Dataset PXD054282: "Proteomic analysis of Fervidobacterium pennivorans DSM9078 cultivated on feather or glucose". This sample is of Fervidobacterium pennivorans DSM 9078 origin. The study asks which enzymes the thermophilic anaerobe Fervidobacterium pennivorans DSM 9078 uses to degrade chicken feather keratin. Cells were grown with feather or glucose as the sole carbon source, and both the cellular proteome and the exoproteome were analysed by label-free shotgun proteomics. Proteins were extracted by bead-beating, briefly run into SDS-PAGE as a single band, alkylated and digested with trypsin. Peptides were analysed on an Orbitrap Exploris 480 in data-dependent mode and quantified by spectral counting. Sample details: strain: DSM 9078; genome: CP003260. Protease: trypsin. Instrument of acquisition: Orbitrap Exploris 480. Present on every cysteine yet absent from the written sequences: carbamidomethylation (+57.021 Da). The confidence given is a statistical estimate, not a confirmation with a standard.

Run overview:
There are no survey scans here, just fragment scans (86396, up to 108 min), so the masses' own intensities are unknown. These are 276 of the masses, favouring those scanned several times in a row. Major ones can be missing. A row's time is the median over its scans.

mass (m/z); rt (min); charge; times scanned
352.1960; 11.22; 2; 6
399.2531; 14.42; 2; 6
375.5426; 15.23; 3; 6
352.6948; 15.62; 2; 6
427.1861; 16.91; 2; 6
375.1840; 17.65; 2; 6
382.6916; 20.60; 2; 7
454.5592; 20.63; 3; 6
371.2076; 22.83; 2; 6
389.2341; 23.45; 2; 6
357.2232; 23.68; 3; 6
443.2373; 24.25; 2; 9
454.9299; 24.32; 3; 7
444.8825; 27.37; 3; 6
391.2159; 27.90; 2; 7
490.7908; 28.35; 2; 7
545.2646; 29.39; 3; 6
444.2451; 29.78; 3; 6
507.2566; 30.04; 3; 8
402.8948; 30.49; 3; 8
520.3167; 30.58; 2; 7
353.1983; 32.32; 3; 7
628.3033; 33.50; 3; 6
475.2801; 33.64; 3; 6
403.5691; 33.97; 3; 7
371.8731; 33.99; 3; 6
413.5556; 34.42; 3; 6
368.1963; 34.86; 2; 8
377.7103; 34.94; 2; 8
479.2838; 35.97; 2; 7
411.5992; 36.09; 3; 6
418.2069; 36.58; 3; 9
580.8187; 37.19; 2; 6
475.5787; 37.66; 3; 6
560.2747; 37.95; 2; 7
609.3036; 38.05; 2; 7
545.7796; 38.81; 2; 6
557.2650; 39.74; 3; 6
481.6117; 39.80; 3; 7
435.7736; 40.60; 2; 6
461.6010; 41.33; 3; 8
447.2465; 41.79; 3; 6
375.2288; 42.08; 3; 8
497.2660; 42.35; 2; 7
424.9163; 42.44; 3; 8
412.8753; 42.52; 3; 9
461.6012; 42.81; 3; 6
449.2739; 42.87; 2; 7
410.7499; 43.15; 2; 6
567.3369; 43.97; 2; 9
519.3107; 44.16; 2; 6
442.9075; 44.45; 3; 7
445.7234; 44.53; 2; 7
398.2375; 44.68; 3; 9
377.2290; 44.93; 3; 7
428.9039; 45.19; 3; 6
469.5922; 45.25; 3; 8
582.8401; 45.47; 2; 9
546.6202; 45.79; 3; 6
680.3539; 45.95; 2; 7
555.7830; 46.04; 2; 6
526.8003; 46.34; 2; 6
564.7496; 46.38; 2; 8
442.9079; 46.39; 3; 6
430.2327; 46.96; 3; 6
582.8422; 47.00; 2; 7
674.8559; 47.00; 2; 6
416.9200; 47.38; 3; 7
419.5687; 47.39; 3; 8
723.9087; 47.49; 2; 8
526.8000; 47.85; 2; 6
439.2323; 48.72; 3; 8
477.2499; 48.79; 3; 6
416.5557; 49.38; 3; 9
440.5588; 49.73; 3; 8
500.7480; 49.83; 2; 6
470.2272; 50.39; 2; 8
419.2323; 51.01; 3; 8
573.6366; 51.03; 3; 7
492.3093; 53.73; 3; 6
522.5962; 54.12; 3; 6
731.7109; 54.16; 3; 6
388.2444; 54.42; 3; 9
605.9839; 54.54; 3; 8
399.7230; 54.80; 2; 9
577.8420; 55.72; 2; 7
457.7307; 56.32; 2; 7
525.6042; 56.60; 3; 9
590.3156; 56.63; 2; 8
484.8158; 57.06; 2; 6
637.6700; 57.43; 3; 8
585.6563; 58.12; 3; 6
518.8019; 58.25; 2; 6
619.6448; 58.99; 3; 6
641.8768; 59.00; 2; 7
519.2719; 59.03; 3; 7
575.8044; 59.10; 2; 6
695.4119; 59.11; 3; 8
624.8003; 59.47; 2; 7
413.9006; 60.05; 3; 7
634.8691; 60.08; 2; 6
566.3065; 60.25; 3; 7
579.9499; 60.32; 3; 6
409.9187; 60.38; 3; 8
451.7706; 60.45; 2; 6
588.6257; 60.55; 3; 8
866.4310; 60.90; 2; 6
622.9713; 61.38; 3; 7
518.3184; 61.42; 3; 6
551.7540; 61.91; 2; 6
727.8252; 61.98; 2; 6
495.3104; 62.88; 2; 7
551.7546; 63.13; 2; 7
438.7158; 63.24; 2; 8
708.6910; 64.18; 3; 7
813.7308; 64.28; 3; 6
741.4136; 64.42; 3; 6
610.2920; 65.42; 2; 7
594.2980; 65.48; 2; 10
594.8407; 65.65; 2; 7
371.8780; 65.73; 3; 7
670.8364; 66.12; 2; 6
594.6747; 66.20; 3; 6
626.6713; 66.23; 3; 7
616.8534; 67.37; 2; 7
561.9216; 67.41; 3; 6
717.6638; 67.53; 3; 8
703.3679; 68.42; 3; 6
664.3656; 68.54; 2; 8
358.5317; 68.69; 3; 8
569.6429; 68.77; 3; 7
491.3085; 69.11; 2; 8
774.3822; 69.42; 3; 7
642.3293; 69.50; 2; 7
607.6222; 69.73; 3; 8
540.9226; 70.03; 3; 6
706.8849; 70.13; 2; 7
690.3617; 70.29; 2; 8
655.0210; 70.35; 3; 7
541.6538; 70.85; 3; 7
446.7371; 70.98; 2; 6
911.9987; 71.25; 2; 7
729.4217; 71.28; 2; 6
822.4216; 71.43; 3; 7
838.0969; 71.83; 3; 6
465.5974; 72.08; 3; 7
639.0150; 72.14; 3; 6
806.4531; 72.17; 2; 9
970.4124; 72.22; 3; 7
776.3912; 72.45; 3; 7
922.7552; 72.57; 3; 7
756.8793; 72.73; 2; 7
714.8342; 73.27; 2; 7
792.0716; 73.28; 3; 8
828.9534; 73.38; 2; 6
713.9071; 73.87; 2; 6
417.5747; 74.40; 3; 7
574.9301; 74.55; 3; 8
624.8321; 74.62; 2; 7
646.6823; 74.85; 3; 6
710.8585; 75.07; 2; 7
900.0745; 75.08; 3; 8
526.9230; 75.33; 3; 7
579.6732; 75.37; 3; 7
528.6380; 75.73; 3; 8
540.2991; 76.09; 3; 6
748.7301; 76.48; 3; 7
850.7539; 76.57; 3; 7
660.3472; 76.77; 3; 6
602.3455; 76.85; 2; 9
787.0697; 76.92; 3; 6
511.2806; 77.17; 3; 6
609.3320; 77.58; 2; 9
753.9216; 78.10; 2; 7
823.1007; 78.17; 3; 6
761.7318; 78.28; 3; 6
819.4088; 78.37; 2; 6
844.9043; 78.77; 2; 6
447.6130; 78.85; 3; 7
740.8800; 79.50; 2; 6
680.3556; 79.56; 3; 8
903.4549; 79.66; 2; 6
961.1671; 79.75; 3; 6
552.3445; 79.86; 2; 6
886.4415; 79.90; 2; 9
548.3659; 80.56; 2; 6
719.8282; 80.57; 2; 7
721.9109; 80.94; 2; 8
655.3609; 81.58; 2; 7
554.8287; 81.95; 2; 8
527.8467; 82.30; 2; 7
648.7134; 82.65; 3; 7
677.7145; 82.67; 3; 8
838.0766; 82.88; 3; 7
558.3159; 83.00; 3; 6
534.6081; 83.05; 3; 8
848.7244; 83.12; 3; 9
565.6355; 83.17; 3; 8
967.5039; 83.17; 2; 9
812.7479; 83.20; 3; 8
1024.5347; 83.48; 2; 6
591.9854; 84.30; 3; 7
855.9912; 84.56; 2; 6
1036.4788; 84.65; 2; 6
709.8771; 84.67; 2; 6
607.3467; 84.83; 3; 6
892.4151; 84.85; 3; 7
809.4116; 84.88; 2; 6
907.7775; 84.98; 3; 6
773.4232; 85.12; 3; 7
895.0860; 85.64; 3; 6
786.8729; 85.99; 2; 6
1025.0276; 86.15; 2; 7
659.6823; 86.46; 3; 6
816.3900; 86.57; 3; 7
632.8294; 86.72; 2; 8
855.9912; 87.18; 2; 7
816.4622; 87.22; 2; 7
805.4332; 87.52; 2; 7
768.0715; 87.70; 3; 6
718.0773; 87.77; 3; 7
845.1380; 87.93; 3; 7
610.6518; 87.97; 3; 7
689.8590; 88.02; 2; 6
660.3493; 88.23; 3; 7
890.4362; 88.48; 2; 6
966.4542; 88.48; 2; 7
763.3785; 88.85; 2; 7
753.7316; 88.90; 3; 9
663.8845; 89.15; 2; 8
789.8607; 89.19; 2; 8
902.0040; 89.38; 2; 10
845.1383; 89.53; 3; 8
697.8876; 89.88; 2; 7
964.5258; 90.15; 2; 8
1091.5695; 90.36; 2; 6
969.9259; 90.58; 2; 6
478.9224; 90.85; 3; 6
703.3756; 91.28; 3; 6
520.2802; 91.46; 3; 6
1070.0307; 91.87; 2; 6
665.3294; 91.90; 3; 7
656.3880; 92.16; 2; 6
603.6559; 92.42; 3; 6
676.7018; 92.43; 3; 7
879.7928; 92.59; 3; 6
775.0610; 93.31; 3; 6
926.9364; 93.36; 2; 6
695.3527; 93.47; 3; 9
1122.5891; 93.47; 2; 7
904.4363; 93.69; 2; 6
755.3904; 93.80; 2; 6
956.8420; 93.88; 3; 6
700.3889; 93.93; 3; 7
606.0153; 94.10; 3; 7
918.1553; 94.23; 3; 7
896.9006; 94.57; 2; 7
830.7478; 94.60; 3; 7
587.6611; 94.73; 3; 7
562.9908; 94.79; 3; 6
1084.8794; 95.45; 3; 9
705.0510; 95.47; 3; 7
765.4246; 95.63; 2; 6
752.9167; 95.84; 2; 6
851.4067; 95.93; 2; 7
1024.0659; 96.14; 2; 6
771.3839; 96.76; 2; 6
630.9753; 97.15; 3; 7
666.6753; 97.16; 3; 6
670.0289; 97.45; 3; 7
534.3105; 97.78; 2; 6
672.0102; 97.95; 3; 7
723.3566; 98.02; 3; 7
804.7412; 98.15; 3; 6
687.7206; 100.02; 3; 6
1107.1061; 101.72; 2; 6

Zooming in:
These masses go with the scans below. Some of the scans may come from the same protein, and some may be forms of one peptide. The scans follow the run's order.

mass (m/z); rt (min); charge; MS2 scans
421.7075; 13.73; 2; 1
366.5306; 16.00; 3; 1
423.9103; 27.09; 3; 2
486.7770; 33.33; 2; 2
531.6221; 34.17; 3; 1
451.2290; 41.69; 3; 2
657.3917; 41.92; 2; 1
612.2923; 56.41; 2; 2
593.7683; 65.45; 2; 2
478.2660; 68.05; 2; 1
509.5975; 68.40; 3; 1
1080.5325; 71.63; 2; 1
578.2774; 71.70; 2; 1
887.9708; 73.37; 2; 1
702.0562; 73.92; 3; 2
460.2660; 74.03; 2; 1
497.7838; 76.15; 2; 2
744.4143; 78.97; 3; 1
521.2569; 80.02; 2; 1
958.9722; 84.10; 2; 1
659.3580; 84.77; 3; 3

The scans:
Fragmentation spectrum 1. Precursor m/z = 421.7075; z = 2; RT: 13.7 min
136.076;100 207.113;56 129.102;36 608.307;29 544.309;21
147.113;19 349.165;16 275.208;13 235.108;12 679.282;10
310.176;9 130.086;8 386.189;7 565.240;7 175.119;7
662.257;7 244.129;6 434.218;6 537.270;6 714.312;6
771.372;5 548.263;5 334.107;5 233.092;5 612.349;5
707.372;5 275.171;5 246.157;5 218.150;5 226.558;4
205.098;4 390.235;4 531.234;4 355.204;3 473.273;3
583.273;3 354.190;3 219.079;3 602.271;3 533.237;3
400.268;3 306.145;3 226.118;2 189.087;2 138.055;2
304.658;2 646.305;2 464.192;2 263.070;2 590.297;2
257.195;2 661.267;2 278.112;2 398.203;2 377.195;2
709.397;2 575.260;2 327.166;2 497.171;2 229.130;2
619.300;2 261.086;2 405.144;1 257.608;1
Assigned peaks: y1 +K = 147.113, y2 +Y = 310.176, y5 +GTD = 583.273, y6 +M = 714.312, b5 = 533.237, y1-18 = 129.102, y1-17 = 130.086, b6-17 = 679.282, internal MGTD = 405.144, imm Y = 136.076
What it could be:
1) KMGTDYK	45%
Protein: Chaperone protein DnaK (dnaK, H9UDN2), if the peptide is right

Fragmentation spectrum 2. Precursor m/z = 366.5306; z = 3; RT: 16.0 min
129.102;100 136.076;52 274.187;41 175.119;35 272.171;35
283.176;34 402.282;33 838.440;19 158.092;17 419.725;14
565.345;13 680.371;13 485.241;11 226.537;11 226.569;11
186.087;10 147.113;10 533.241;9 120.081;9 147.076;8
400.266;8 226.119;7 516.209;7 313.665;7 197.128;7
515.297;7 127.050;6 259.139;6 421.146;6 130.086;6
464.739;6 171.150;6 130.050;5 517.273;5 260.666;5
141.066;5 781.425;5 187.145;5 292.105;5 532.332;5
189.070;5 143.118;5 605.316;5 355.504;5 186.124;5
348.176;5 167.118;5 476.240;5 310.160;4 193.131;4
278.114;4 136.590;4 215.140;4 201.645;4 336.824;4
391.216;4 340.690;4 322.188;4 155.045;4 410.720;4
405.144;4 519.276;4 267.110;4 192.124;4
Assigned peaks: y1 +R = 175.119, y2 +V = 274.187, y3 +K = 402.282, y3^2 = 201.645, y4 +Y = 565.345, y4^2 = 283.176, y5 +D = 680.371, y5^2 = 340.690, y6 +T = 781.425, y6^2 = 391.216, y7 +G = 838.440, y7^2 = 419.725, y8^2 +M = 485.241, b5 = 533.241, y1-17 = 158.092, y3-17^2 = 193.131, y7-18^2 = 410.720, y8-18^2 = 476.240, b5-17 = 516.209, internal MG = 189.070, internal MGTD = 405.144, imm Y = 136.076
What it could be:
1) KMGTDYKVR	99%
Protein: Chaperone protein DnaK (dnaK, H9UDN2)

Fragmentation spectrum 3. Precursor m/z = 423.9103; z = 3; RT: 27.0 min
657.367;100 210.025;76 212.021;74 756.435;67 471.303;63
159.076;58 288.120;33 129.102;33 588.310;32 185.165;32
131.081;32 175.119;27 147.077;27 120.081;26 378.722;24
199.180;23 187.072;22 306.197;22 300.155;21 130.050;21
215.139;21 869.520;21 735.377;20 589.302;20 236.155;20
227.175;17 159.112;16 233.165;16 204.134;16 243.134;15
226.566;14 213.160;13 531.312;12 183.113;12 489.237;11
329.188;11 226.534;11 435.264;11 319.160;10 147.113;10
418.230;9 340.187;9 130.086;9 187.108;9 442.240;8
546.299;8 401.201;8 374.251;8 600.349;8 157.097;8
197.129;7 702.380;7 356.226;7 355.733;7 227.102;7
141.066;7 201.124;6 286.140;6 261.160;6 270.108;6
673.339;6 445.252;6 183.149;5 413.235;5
Assigned peaks: y1 +R = 175.119, y3 +AK = 374.251, y4 +P = 471.303, y4^2 = 236.155, y5 +E = 600.349, y6 +G = 657.367, y6^2 = 329.188, y7 +V = 756.435, y7^2 = 378.722, y8 +I = 869.520, y8^2 = 435.264, b2 +TG = 159.076, b3 +E = 288.120, b4 +I = 401.201, b2-18 = 141.066, b3-18 = 270.108, a2 = 131.081, prec-17^3 = 418.230, internal VGE = 286.140, internal GEI = 300.155
What it could be:
1) TGEIIVGEPAKR	50%
2) TGEILVGEPAKR	50%
Protein: Chaperone protein DnaK (dnaK, H9UDN2)

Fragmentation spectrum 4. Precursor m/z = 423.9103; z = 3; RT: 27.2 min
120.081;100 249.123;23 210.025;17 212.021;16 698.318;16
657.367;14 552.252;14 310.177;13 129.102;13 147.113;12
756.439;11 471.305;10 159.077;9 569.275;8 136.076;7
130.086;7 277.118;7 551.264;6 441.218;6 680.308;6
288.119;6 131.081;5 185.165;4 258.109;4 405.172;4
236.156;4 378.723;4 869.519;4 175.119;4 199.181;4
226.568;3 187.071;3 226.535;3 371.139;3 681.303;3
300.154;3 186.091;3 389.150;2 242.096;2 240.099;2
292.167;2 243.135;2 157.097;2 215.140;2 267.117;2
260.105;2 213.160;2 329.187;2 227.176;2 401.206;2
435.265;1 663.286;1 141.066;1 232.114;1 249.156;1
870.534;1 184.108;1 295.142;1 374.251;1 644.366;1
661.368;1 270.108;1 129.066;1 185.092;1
Assigned peaks: y1 +R = 175.119, y3 +AK = 374.251, y4 +P = 471.305, y4^2 = 236.156, y6 +GE = 657.367, y6^2 = 329.187, y7 +V = 756.439, y7^2 = 378.723, y8 +I = 869.519, y8^2 = 435.265, b2 +TG = 159.077, b3 +E = 288.119, b4 +I = 401.206, y5-17^2 = 292.167, b2-18 = 141.066, b3-18 = 270.108, a2 = 131.081
What it could be:
1) TGEIIVGEPAKR	50%
2) TGEILVGEPAKR	50%
Protein: Chaperone protein DnaK (dnaK, H9UDN2)

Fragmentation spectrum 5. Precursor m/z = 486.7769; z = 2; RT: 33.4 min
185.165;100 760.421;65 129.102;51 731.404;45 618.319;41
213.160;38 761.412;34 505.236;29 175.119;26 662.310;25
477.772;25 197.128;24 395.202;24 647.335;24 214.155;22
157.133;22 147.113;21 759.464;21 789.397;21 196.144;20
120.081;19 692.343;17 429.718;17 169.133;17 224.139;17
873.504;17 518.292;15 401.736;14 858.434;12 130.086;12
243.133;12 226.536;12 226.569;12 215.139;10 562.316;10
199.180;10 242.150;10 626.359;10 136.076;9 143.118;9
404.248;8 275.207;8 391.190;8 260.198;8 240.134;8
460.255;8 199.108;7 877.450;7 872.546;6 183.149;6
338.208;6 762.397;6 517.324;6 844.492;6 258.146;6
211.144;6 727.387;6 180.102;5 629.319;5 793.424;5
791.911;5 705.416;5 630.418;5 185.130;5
Assigned peaks: y1 +R = 175.119, y3 +SE = 391.190, y4 +N = 505.236, y5 +L = 618.319, y6 +I = 731.404, y7 +L = 844.492, b2 +QL = 242.150, b2-18 = 224.139, b3-17 = 338.208, a2 = 214.155, prec-18^2 = 477.772
What it could be:
1) QLILNSER	99%
Protein: Chaperone protein DnaK (dnaK, H9UDN2)
Likely interfering peptide: VIEILEKK/2 at m/z 486.31, with y1 = 147.113, b2 = 213.160, y2 = 275.207, y3 = 404.248, y5 = 630.418, y6 = 759.464, y7 = 872.546

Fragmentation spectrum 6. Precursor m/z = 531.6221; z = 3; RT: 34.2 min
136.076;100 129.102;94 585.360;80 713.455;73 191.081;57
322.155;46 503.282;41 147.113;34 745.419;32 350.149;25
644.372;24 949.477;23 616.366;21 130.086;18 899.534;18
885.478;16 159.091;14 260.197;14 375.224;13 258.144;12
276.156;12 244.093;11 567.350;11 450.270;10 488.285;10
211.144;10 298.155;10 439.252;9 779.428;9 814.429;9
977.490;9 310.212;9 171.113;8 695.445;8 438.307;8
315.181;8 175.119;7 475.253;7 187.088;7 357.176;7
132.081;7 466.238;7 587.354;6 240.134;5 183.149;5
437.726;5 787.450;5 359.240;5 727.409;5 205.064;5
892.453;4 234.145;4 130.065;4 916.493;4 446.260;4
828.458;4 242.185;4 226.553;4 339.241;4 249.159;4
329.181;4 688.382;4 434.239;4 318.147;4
Assigned peaks: y1 +K = 147.113, y2 +I = 260.197, y4 +GE = 446.260, y5 +G = 503.282, y6 +L = 616.366, y7 +Y = 779.428, b2 +LK = 242.185, b7 = 814.429, b8 +Y = 977.490, y1-18 = 129.102, y1-17 = 130.086, internal GGE = 244.093, internal LGGE = 357.176, imm Y = 136.076
What it could be:
1) LKKDAEEYLGGEIK	99%
Protein: Chaperone protein DnaK (dnaK, H9UDN2)
Likely interfering peptide: IGM[+15.9949]TGVELAR/2 at m/z 531.78, with b2 = 171.113, y1 = 175.119, b3 = 318.147, y3 = 359.240, y4 = 488.285, y5 = 587.354, y6 = 644.372, y7 = 745.419, y8 = 892.453, y9 = 949.477

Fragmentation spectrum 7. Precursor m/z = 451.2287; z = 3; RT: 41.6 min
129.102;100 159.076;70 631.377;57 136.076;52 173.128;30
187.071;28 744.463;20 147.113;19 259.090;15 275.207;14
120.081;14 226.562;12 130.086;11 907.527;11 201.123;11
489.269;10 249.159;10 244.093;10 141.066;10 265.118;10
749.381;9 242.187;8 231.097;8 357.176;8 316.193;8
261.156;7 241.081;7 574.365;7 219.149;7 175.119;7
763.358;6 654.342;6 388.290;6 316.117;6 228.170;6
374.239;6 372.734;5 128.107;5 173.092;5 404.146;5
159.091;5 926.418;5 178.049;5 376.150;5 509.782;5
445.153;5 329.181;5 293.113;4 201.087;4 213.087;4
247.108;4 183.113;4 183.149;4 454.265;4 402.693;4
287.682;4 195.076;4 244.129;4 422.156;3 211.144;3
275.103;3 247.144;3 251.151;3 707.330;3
Assigned peaks: y1 +K = 147.113, y2 +K = 275.207, y3 +I = 388.290, y5^2 +GE = 287.682, y6 +G = 631.377, y6^2 = 316.193, y7 +L = 744.463, y7^2 = 372.734, y8 +Y = 907.527, y8^2 = 454.265, b2 +DA = 187.071, b3 +E = 316.117, b4 +E = 445.153, y1-18 = 129.102, y1-17 = 130.086, y9-18^2 = 509.782, a2 = 159.076, internal AE-28 = 173.092, internal AE = 201.087, internal IK = 242.187, internal GGE = 244.093, internal EY-28 = 265.118, internal EY-18 = 275.103, internal EY = 293.113, internal LGGE = 357.176, internal EEY-18 = 404.146, internal EEY = 422.156, imm Y = 136.076
What it could be:
1) DAEEYLGGEIKK	99%
Protein: Chaperone protein DnaK (dnaK, H9UDN2)

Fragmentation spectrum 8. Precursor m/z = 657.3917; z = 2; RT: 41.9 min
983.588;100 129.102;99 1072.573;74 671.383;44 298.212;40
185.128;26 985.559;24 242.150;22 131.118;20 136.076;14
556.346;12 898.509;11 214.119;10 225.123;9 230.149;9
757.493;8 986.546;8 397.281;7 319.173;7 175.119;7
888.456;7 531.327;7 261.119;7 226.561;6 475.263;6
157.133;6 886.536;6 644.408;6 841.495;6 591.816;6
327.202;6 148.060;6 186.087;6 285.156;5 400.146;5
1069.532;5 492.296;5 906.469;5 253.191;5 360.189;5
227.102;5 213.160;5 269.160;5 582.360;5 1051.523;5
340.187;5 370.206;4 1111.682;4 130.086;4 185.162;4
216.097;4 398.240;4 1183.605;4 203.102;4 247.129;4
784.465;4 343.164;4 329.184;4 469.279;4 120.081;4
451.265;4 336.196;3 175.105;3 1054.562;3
Assigned peaks: y1 +R = 175.119, y5 = 531.327, y6 +I = 644.408, y7 +L = 757.493, y8 +E = 886.536, y9 +P = 983.588, y9^2 = 492.296, y10 +K = 1111.682, y10^2 = 556.346, b2 +TT = 203.102, a2 = 175.105, internal LIA = 298.212, internal TKP = 327.202, internal PEL = 340.187
What it could be:
1) TTKPELIATAIR	99%
Protein: Amino acid/amide ABC transporter substrate-binding protein, HAAT family (Ferpe_1498, H9UDH4)
Likely interfering peptide: IQSSGGLPVGVSGR/2 at m/z 657.36, with b2 = 242.150, y3 = 319.173, b3 = 329.184, y5 = 475.263, y7 = 671.383, y8 = 784.465, y10 = 898.509, y12 = 1072.573

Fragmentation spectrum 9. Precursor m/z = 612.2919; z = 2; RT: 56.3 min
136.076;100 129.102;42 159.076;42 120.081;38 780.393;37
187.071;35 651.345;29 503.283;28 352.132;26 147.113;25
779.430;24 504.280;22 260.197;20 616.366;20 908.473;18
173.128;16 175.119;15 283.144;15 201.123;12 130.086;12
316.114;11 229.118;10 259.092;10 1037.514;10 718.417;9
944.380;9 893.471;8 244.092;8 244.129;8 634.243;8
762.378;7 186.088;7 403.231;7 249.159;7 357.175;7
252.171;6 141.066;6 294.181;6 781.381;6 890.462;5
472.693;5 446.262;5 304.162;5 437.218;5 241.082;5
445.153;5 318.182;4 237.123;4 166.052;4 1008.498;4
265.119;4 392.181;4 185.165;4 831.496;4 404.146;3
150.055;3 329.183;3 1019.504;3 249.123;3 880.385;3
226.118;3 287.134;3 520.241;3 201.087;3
Compared with scan 7, the neutral mass is about 128.10 Da lighter. Recurring here: scan 7's b2, b3, b4 and y1. Moved by the same mass: that scan's y3 to 260.197 (y2 here), y6 to 503.283 (y5 here), y7 to 616.366 (y6 here), y8 to 779.430 (y7 here).
Assigned peaks: y1 +K = 147.113, y2 +I = 260.197, y4 +GE = 446.262, y5 +G = 503.283, y6 +L = 616.366, y7 +Y = 779.430, y8 +E = 908.473, y9 +E = 1037.514, b2 +DA = 187.071, b3 +E = 316.114, b4 +E = 445.153, y1-18 = 129.102, y1-17 = 130.086, y8-18 = 890.462, y9-18 = 1019.504, a2 = 159.076, internal AE = 201.087, internal EE-18 = 241.082, internal GGE = 244.092, internal EE = 259.092, internal LGGE = 357.175, imm Y = 136.076
What it could be:
1) DAEEYLGGEIK	99%
Protein: Chaperone protein DnaK (dnaK, H9UDN2)
Likely interfering peptide: YFKDM[+15.9949]QDIEFTVER/3 at m/z 612.95, with y1 = 175.119, y2 = 304.162, y3 = 403.231, y4 = 504.280, y5 = 651.345, y6 = 780.393, y7 = 893.471, b7 = 944.380, y8 = 1008.498

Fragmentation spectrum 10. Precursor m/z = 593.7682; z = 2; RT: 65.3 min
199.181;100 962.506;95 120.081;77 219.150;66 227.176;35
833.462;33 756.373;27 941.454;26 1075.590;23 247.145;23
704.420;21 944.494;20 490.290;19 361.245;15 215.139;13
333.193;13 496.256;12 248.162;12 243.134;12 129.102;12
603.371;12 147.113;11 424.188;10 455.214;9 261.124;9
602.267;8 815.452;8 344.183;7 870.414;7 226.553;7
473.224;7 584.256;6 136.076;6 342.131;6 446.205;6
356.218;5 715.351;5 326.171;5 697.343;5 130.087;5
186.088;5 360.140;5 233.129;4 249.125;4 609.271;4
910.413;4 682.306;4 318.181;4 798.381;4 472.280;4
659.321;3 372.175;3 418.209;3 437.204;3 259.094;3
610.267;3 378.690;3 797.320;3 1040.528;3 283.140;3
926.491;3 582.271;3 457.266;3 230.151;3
Assigned peaks: y1 +K = 147.113, y6 = 682.306, y7 +D = 797.320, y8 +L = 910.413, y1-18 = 129.102, y1-17 = 130.087, a2 = 249.125, imm F = 120.081
What it could be:
1) EFLDGFDESK	45%
Protein: Na+/H+ antiporter NhaD-like permease (Ferpe_0767, H9UBJ1), if the peptide is right
Likely interfering peptide: FVANPYYWK/2 at m/z 594.30, with b2 = 247.145, b3 = 318.181, y2 = 333.193, y3 = 496.256, y4 = 659.321, y5 = 756.373, y6 = 870.414, y7 = 941.454

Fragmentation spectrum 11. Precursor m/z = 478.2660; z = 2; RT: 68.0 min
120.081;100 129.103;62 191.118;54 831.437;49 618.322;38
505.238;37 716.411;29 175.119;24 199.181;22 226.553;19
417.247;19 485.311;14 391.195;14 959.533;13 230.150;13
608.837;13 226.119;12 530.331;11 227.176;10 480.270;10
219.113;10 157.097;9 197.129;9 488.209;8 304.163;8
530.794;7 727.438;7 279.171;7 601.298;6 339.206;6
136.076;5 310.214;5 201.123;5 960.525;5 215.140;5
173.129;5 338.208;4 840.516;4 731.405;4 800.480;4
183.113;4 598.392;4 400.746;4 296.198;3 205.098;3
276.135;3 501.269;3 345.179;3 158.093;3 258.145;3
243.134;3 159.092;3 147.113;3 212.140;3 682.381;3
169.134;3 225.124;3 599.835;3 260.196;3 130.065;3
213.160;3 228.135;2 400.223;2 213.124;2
Compared with scan 5, this peptide measures about 17.02 Da lighter. Recurring here: that scan's y1, y3, y4, y5 and y6. Moved by the same mass: scan 5's b2 to 225.124.
Assigned peaks: y1 +R = 175.119, y2 +E = 304.163, y3 +S = 391.195, y4 +N = 505.238, y5 +L = 618.322, y6 +I = 731.405, b2 +[-17.0265]-QL = 225.124, b3 +I = 338.208, y1-17 = 158.093, y4-17 = 488.209, y5-17 = 601.298, a2 = 197.129, a3 = 310.214
What it could be:
1) [-17.0265]-QLILNSER	99%
Protein: Chaperone protein DnaK (dnaK, H9UDN2)
Likely interfering peptide: ILELPQIK/2 at m/z 477.31, with y1 = 147.113, b2 = 227.176, y2 = 260.196, y4 = 485.311, y5 = 598.392, y6 = 727.438, y7 = 840.516

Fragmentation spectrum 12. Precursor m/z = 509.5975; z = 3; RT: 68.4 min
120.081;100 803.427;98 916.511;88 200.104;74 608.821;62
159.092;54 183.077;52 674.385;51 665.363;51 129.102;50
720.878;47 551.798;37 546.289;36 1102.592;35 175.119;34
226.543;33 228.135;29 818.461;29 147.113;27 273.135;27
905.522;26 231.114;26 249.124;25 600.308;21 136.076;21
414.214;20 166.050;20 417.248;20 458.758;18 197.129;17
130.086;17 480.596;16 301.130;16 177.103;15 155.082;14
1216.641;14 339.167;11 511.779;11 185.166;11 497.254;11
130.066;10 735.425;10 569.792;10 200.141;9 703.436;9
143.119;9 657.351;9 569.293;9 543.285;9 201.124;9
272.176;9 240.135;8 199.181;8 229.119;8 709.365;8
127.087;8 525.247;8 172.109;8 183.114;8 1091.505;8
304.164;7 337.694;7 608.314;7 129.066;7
Assigned peaks: y1 +K = 147.113, y6 = 703.436, y7 +D = 818.461, y9^2 +GF = 511.779, y10^2 +D = 569.293, y1-18 = 129.102, y1-17 = 130.086, a2 = 249.124, imm F = 120.081, y10^2+i = 569.792
What it could be:
1) EFLDGFDESKVIK	90%
Protein: Na+/H+ antiporter NhaD-like permease (Ferpe_0767, H9UBJ1)

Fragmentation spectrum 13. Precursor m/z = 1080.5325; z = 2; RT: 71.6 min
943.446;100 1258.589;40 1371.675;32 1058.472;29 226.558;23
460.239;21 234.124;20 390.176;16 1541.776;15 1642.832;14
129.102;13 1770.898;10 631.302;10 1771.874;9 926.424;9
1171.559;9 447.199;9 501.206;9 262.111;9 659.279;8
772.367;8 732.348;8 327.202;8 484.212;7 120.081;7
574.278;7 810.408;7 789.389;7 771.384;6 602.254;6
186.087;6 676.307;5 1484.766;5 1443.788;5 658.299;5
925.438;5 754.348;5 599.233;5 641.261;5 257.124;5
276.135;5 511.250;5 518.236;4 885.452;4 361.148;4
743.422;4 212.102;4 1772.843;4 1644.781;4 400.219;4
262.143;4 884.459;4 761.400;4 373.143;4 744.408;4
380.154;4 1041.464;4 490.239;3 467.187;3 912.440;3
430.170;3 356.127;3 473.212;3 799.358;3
Assigned peaks: y2 +KD = 262.143, y4 +PT = 460.239, y5 +N = 574.278, y6 +G = 631.302, y7 +T = 732.348, y9 +PN = 943.446, y10 +D = 1058.472, y11 +I = 1171.559, y12 +S = 1258.589, y13 +I = 1371.675, y14 +I = 1484.766, y15 +G = 1541.776, y15^2 = 771.384, y16 +T = 1642.832, y18 +GA = 1770.898, b3 +NFQ = 390.176, b4 +G = 447.199, b5 +A = 518.236, b7 +TG = 676.307, b8 +I = 789.389, y9-18 = 925.438, y9-17 = 926.424, b4-17 = 430.170, b5-17 = 501.206, b6-17 = 602.254, b7-18 = 658.299, b7-17 = 659.279, b8-17 = 772.367, b9-18 = 884.459, b9-17 = 885.452, a2 = 234.124, a5 = 490.239, internal QG = 186.087, internal PN = 212.102, internal QGA = 257.124, internal FQ = 276.135, internal PTK = 327.202, internal PNTGN = 484.212, imm F = 120.081
What it could be:
1) NFQGATGIISIDPNTGNPTKD	99%
Protein: Amino acid/amide ABC transporter substrate-binding protein, HAAT family (Ferpe_1498, H9UDH4)

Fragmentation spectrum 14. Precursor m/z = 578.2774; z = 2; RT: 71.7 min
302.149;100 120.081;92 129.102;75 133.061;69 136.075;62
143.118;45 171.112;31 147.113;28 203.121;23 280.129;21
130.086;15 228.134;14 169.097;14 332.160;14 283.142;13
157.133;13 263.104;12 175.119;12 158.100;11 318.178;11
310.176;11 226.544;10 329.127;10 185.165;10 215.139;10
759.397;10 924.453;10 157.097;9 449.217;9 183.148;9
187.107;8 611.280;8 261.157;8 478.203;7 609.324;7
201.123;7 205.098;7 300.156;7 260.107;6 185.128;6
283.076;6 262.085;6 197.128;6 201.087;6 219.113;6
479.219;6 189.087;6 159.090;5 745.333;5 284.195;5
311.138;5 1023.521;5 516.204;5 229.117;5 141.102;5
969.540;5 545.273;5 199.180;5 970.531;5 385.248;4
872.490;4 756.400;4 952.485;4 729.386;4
Assigned peaks: y1 +N = 133.061, y2 +F = 280.129, y5 +PAY = 611.280, b2 +AV = 171.112, b3 +I = 284.195, b4 +T = 385.248, b5 +C = 545.273, y2-17 = 263.104, a2 = 143.118, internal CPA = 329.127, internal PAY = 332.160, imm F = 120.081, imm Y = 136.075
What it could be:
1) AVITCPAYFN	99%
Protein: Chaperone protein DnaK (dnaK, H9UDN2)

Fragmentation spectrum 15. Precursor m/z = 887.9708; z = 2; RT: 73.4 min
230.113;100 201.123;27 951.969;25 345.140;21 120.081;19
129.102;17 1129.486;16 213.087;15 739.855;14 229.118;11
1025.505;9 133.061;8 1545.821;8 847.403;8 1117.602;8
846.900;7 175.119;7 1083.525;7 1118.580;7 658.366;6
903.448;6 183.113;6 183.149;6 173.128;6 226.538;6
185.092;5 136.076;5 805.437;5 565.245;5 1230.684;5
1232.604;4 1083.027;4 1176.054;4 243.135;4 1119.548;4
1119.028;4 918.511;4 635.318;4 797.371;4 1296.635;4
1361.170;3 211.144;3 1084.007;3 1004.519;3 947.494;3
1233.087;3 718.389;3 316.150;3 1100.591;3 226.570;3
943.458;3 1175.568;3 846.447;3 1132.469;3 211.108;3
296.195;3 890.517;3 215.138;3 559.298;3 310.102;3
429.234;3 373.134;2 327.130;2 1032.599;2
Assigned peaks: y1 +N = 133.061, y2 +P = 230.113, y3 +D = 345.140, b2 +SI = 201.123, b6 = 718.389, b8 +GA = 846.447, b9 +T = 947.494, b10 +G = 1004.519, b11 +I = 1117.602, b11^2 = 559.298, b12 +I = 1230.684, b15 +SID = 1545.821, y2-17 = 213.087, y3-18 = 327.130, b2-18 = 183.113, a2 = 173.128, internal ID = 229.118, internal SID = 316.150, internal ISID = 429.234, imm F = 120.081
What it could be:
1) SIKNFQGATGIISIDPN	99%
Protein: Amino acid/amide ABC transporter substrate-binding protein, HAAT family (Ferpe_1498, H9UDH4)

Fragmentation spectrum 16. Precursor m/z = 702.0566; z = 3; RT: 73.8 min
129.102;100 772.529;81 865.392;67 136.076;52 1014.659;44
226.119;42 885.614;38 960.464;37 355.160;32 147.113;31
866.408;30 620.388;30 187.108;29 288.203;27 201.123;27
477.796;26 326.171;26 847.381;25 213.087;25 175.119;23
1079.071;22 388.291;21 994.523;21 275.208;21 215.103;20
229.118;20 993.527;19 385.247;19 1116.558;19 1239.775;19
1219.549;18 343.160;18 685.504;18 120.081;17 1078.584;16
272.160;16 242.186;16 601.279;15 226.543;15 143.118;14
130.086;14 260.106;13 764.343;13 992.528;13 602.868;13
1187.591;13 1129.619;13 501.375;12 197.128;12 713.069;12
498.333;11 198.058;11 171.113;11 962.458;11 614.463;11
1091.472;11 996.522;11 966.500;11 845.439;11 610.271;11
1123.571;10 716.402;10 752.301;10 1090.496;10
Assigned peaks: y1 +K = 147.113, y2 +K = 275.208, y3 +L = 388.291, y4 +I = 501.375, y5 +L = 614.463, y6 +A = 685.504, y7 +S = 772.529, y8 +I = 885.614, y9 +E = 1014.659, y11 +PQ = 1239.775, y11^2 = 620.388, b2 +ID = 229.118, b5 +DKE = 601.279, b6 +Y = 764.343, b7 +T = 865.392, b8 +P = 962.458, b9 +Q = 1090.496, b10 +E = 1219.549, b10^2 = 610.271, y1-18 = 129.102, y1-17 = 130.086, b7-18 = 847.381, a2 = 201.123, internal PQ = 226.119, internal LK = 242.186, internal ISA = 272.160, internal PQE = 355.160, internal ISAL = 385.247, imm Y = 136.076
What it could be:
1) IDDKEYTPQEISALILKK	99%
Protein: Chaperone protein DnaK (dnaK, H9UDN2)

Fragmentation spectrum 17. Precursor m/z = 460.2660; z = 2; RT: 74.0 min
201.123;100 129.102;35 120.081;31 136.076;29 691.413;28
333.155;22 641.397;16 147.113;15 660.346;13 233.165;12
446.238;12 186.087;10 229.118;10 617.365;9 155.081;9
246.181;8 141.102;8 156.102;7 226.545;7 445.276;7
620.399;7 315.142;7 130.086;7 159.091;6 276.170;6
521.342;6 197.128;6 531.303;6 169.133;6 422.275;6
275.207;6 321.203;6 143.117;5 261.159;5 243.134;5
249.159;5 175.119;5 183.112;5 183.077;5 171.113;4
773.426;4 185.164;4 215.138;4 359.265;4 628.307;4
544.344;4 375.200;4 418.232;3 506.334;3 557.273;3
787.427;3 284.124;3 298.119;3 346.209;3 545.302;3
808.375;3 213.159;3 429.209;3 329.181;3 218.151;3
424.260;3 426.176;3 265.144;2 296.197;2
Assigned peaks: y1 +K = 147.113, y2 +V = 246.181, y3 +L = 359.265, y4 +F = 506.334, y6 +AN = 691.413, y6^2 = 346.209, b2 +DI = 229.118, b7 = 773.426, y1-18 = 129.102, y1-17 = 130.086, a2 = 201.123, internal ANF = 333.155, internal NFL = 375.200, internal IANF = 446.238, imm F = 120.081
What it could be:
1) DIANFLVK	95%
Protein: Na+/H+ antiporter NhaD-like permease (Ferpe_0767, H9UBJ1)

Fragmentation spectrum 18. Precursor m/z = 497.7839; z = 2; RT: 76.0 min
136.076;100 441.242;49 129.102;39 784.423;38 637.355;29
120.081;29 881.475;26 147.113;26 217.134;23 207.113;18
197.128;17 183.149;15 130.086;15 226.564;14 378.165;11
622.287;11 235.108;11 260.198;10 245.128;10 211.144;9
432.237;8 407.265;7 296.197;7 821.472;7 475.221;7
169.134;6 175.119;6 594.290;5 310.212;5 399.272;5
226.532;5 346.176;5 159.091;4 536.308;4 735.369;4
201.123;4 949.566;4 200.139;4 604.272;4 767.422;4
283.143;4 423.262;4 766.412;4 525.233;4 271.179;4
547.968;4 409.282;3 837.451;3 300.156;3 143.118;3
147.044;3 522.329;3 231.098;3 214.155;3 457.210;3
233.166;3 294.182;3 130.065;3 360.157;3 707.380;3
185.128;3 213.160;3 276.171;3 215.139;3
Assigned peaks: y1 +K = 147.113, y2 +I = 260.198, y3 +F = 407.265, y4 +E = 536.308, y5 +T = 637.355, y6 +F = 784.423, y7 +P = 881.475, y7^2 = 441.242, b2 +IP = 211.144, b6 = 735.369, y1-18 = 129.102, y1-17 = 130.086, y6-18 = 766.412, y7-18^2 = 432.237, a2 = 183.149, a6 = 707.380, internal PF-28 = 217.134, internal TE = 231.098, internal PF = 245.128, internal PFT = 346.176, internal FTE-18 = 360.157, internal FTE = 378.165, internal PFTE = 475.221, internal FTEF = 525.233, internal PFTEF = 622.287, imm F = 120.081
What it could be:
1) IPFTEFIK	99%
Protein: Na+/H+ antiporter NhaD-like permease (Ferpe_0767, H9UBJ1)
Likely interfering peptide: YAYFKDLAVYIK/3 at m/z 498.61, with b2 = 235.108, y3 = 423.262, y4 = 522.329, y7 = 821.472, y8 = 949.566

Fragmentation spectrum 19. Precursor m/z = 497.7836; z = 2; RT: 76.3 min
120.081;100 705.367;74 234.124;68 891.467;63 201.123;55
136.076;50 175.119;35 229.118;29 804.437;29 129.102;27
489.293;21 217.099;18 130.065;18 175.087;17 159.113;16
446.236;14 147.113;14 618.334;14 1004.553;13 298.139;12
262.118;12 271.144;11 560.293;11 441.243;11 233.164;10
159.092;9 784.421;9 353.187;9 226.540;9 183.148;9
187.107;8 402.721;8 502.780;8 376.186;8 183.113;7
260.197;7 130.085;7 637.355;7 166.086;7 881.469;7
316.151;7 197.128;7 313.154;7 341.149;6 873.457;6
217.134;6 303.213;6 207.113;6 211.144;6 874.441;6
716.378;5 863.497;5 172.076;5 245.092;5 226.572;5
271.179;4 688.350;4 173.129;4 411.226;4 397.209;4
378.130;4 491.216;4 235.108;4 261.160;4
Same precursor as scan 18 and at about the same time. The peaks in common include scan 18's b2, y1, y2, y5, y6, y7 and y7^2.
Assigned peaks: y1 +K = 147.113, y2 +I = 260.197, y5 +TEF = 637.355, y6 +F = 784.421, y7 +P = 881.469, y7^2 = 441.243, b2 +IP = 211.144, y1-18 = 129.102, y1-17 = 130.085, a2 = 183.148, imm F = 120.081
What it could be:
1) IPFTEFIK	98%
Protein: Na+/H+ antiporter NhaD-like permease (Ferpe_0767, H9UBJ1)
Likely interfering peptide: NFLDLSVSEWKR/3 at m/z 498.60, with y1 = 175.119, b2 = 262.118, y2 = 303.213, y3 = 489.293, y4 = 618.334, y5 = 705.367, y6 = 804.437, y7 = 891.467, y8 = 1004.553

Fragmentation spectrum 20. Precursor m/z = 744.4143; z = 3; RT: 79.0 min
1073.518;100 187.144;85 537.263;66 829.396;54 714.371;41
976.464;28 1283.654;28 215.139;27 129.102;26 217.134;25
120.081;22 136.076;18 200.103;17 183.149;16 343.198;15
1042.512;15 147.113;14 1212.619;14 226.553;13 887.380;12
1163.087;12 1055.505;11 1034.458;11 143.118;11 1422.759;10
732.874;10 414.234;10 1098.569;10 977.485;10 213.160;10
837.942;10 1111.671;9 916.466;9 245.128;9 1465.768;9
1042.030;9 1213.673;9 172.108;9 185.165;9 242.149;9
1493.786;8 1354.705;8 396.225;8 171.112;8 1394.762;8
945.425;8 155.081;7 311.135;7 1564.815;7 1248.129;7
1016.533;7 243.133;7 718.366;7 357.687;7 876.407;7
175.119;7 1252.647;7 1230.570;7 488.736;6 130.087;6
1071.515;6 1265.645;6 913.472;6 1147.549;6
Assigned peaks: no assignments
What it could be: unknown

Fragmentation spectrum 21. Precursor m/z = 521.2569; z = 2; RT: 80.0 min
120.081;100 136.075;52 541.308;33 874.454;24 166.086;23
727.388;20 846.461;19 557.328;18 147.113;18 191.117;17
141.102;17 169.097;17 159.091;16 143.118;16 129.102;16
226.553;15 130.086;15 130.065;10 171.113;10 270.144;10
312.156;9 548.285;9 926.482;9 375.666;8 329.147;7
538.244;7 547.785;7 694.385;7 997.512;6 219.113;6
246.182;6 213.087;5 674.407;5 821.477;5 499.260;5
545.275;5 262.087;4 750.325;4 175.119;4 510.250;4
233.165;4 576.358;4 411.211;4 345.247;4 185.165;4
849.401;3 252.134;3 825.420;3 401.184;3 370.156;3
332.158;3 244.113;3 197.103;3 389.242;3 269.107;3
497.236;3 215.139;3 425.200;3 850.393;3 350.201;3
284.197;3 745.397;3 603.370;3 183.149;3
Compared with scan 14, this peptide measures about 114.04 Da lighter. Recurring here: scan 14's b2, b3 and b5. Shifted by that mass: scan 14's y2 to 166.086 (y1 here), y5 to 497.236 (y4 here).
Assigned peaks: y1 +F = 166.086, y2 +Y = 329.147, y4 +PA = 497.236, b2 +AV = 171.113, b3 +I = 284.197, b5 +TC = 545.275, a2 = 143.118, internal PAY = 332.158, imm F = 120.081, imm Y = 136.075
What it could be:
1) AVITCPAYF	60%
Protein: Chaperone protein DnaK (dnaK, H9UDN2), if the peptide is right

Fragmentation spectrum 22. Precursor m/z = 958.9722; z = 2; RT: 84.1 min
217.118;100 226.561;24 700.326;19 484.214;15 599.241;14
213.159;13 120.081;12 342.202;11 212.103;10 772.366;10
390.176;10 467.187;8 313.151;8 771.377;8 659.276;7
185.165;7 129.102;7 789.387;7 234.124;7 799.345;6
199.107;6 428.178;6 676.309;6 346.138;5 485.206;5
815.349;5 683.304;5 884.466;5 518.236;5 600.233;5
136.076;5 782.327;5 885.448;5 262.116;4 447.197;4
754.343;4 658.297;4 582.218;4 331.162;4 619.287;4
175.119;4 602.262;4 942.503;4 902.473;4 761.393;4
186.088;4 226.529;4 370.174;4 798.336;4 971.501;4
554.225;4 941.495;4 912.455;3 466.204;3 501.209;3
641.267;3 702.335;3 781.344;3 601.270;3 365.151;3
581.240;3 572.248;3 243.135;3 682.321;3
Relative to scan 13, the neutral mass is about 243.12 Da lighter. Recurring here: scan 13's b3, b4, b5, b7 and b8. Moved by the same mass: that scan's y4 to 217.118 (y2 here), y5 to 331.162 (y3 here), y9 to 700.326 (y7 here), y10 to 815.349 (y8 here).
Assigned peaks: y2 +PT = 217.118, y3 +N = 331.162, y7 = 700.326, y8 +D = 815.349, b2 +NF = 262.116, b3 +Q = 390.176, b4 +G = 447.197, b5 +A = 518.236, b6 +T = 619.287, b7 +G = 676.309, b8 +I = 789.387, b9 +I = 902.473, y2-18 = 199.107, y3-18 = 313.151, y4-18 = 370.174, y7-18 = 682.321, y7-17 = 683.304, y8-17 = 798.336, b5-17 = 501.209, b6-18 = 601.270, b6-17 = 602.262, b7-18 = 658.297, b7-17 = 659.276, b8-18 = 771.377, b8-17 = 772.366, b9-18 = 884.466, b9-17 = 885.448, b10-18 = 971.501, a2 = 234.124, a8 = 761.393, internal QG = 186.088, internal PN = 212.103, internal DPNT = 428.178, internal PNTGN = 484.214, imm F = 120.081
What it could be:
1) NFQGATGIISIDPNTGNPT	99%
Protein: Amino acid/amide ABC transporter substrate-binding protein, HAAT family (Ferpe_1498, H9UDH4)

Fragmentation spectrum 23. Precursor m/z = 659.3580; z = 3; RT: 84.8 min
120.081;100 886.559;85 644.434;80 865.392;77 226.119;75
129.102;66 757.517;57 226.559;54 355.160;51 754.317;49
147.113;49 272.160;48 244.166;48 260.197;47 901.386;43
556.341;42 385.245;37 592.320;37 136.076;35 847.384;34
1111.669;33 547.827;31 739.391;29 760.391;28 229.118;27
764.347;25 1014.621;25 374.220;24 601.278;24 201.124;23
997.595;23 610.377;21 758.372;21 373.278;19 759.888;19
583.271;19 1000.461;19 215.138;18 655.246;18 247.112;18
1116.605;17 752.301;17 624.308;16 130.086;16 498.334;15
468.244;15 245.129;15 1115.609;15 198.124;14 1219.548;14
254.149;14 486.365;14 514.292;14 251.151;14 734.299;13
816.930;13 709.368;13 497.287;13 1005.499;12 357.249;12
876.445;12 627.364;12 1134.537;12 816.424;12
Against scan 16, this peptide measures about 128.10 Da lighter. The peaks in common include that scan's b2, b5, b6, b7, b10 and y1. Moved by the same mass: that scan's y3 to 260.197 (y2 here), y4 to 373.278 (y3 here), y5 to 486.365 (y4 here), y7 to 644.434 (y6 here), y8 to 757.517 (y7 here).
Assigned peaks: y1 +K = 147.113, y2 +L = 260.197, y3 +I = 373.278, y4 +L = 486.365, y6 +SA = 644.434, y7 +I = 757.517, y8 +E = 886.559, y9 +Q = 1014.621, y10 +P = 1111.669, y10^2 = 556.341, b2 +ID = 229.118, b5 +DKE = 601.278, b6 +Y = 764.347, b7 +T = 865.392, b10 +PQE = 1219.548, y1-18 = 129.102, y1-17 = 130.086, y9-17 = 997.595, y10-17^2 = 547.827, b5-18 = 583.271, b7-18 = 847.384, a2 = 201.124, internal PQ-28 = 198.124, internal PQ = 226.119, internal ISA-18 = 254.149, internal ISA = 272.160, internal PQE = 355.160, internal ISAL = 385.245, internal PQEI = 468.244, imm Y = 136.076
What it could be:
1) IDDKEYTPQEISALILK	99%
Protein: Chaperone protein DnaK (dnaK, H9UDN2)

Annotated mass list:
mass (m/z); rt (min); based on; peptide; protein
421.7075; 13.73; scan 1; KMGTDYK (only a guess); dnaK, if the peptide is right
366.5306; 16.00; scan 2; KMGTDYKVR; dnaK
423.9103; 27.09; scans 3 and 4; TGEIIVGEPAKR (I or L uncertain); dnaK
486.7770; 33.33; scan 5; QLILNSER; dnaK
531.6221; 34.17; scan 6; LKKDAEEYLGGEIK; dnaK
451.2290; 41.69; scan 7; DAEEYLGGEIKK; dnaK
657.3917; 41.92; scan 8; TTKPELIATAIR; Amino acid/amide ABC transporter substrate-binding protein, HAAT family (H9UDH4)
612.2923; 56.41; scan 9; DAEEYLGGEIK; dnaK
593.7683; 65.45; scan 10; EFLDGFDESK (only a guess); Na+/H+ antiporter NhaD-like permease (H9UBJ1), if the peptide is right
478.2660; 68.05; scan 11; [-17.0265]-QLILNSER; dnaK
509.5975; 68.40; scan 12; EFLDGFDESKVIK; Na+/H+ antiporter NhaD-like permease (H9UBJ1)
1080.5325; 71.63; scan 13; NFQGATGIISIDPNTGNPTKD; Amino acid/amide ABC transporter substrate-binding protein, HAAT family (H9UDH4)
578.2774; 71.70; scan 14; AVITCPAYFN; dnaK
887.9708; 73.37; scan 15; SIKNFQGATGIISIDPN; Amino acid/amide ABC transporter substrate-binding protein, HAAT family (H9UDH4)
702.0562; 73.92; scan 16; IDDKEYTPQEISALILKK; dnaK
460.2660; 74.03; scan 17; DIANFLVK; Na+/H+ antiporter NhaD-like permease (H9UBJ1)
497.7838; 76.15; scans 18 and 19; IPFTEFIK; Na+/H+ antiporter NhaD-like permease (H9UBJ1)
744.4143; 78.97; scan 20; not assigned; -
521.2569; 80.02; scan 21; AVITCPAYF (uncertain); dnaK, if the peptide is right
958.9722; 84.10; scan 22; NFQGATGIISIDPNTGNPT; Amino acid/amide ABC transporter substrate-binding protein, HAAT family (H9UDH4)
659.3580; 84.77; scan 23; IDDKEYTPQEISALILK; dnaK

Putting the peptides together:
- Scans 2, 3, 4, 5, 6, 7, 9, 11, 14, 16 and 23: 9 peptides of Chaperone protein DnaK (dnaK, H9UDN2). These scans cover residues 49-68 and 76-127 of its 597 residues. Scans 1 and 21 may belong here too.
- Scans 8, 13, 15 and 22: 4 peptides of Amino acid/amide ABC transporter substrate-binding protein, HAAT family (Ferpe_1498, H9UDH4). These scans cover residues 315-350 of its 373 residues.
- Scans 12, 17, 18 and 19: 3 peptides of Na+/H+ antiporter NhaD-like permease (Ferpe_0767, H9UBJ1). These scans cover residues 166-173, 205-217 and 299-306 of its 427 residues. Scan 10 may belong here too.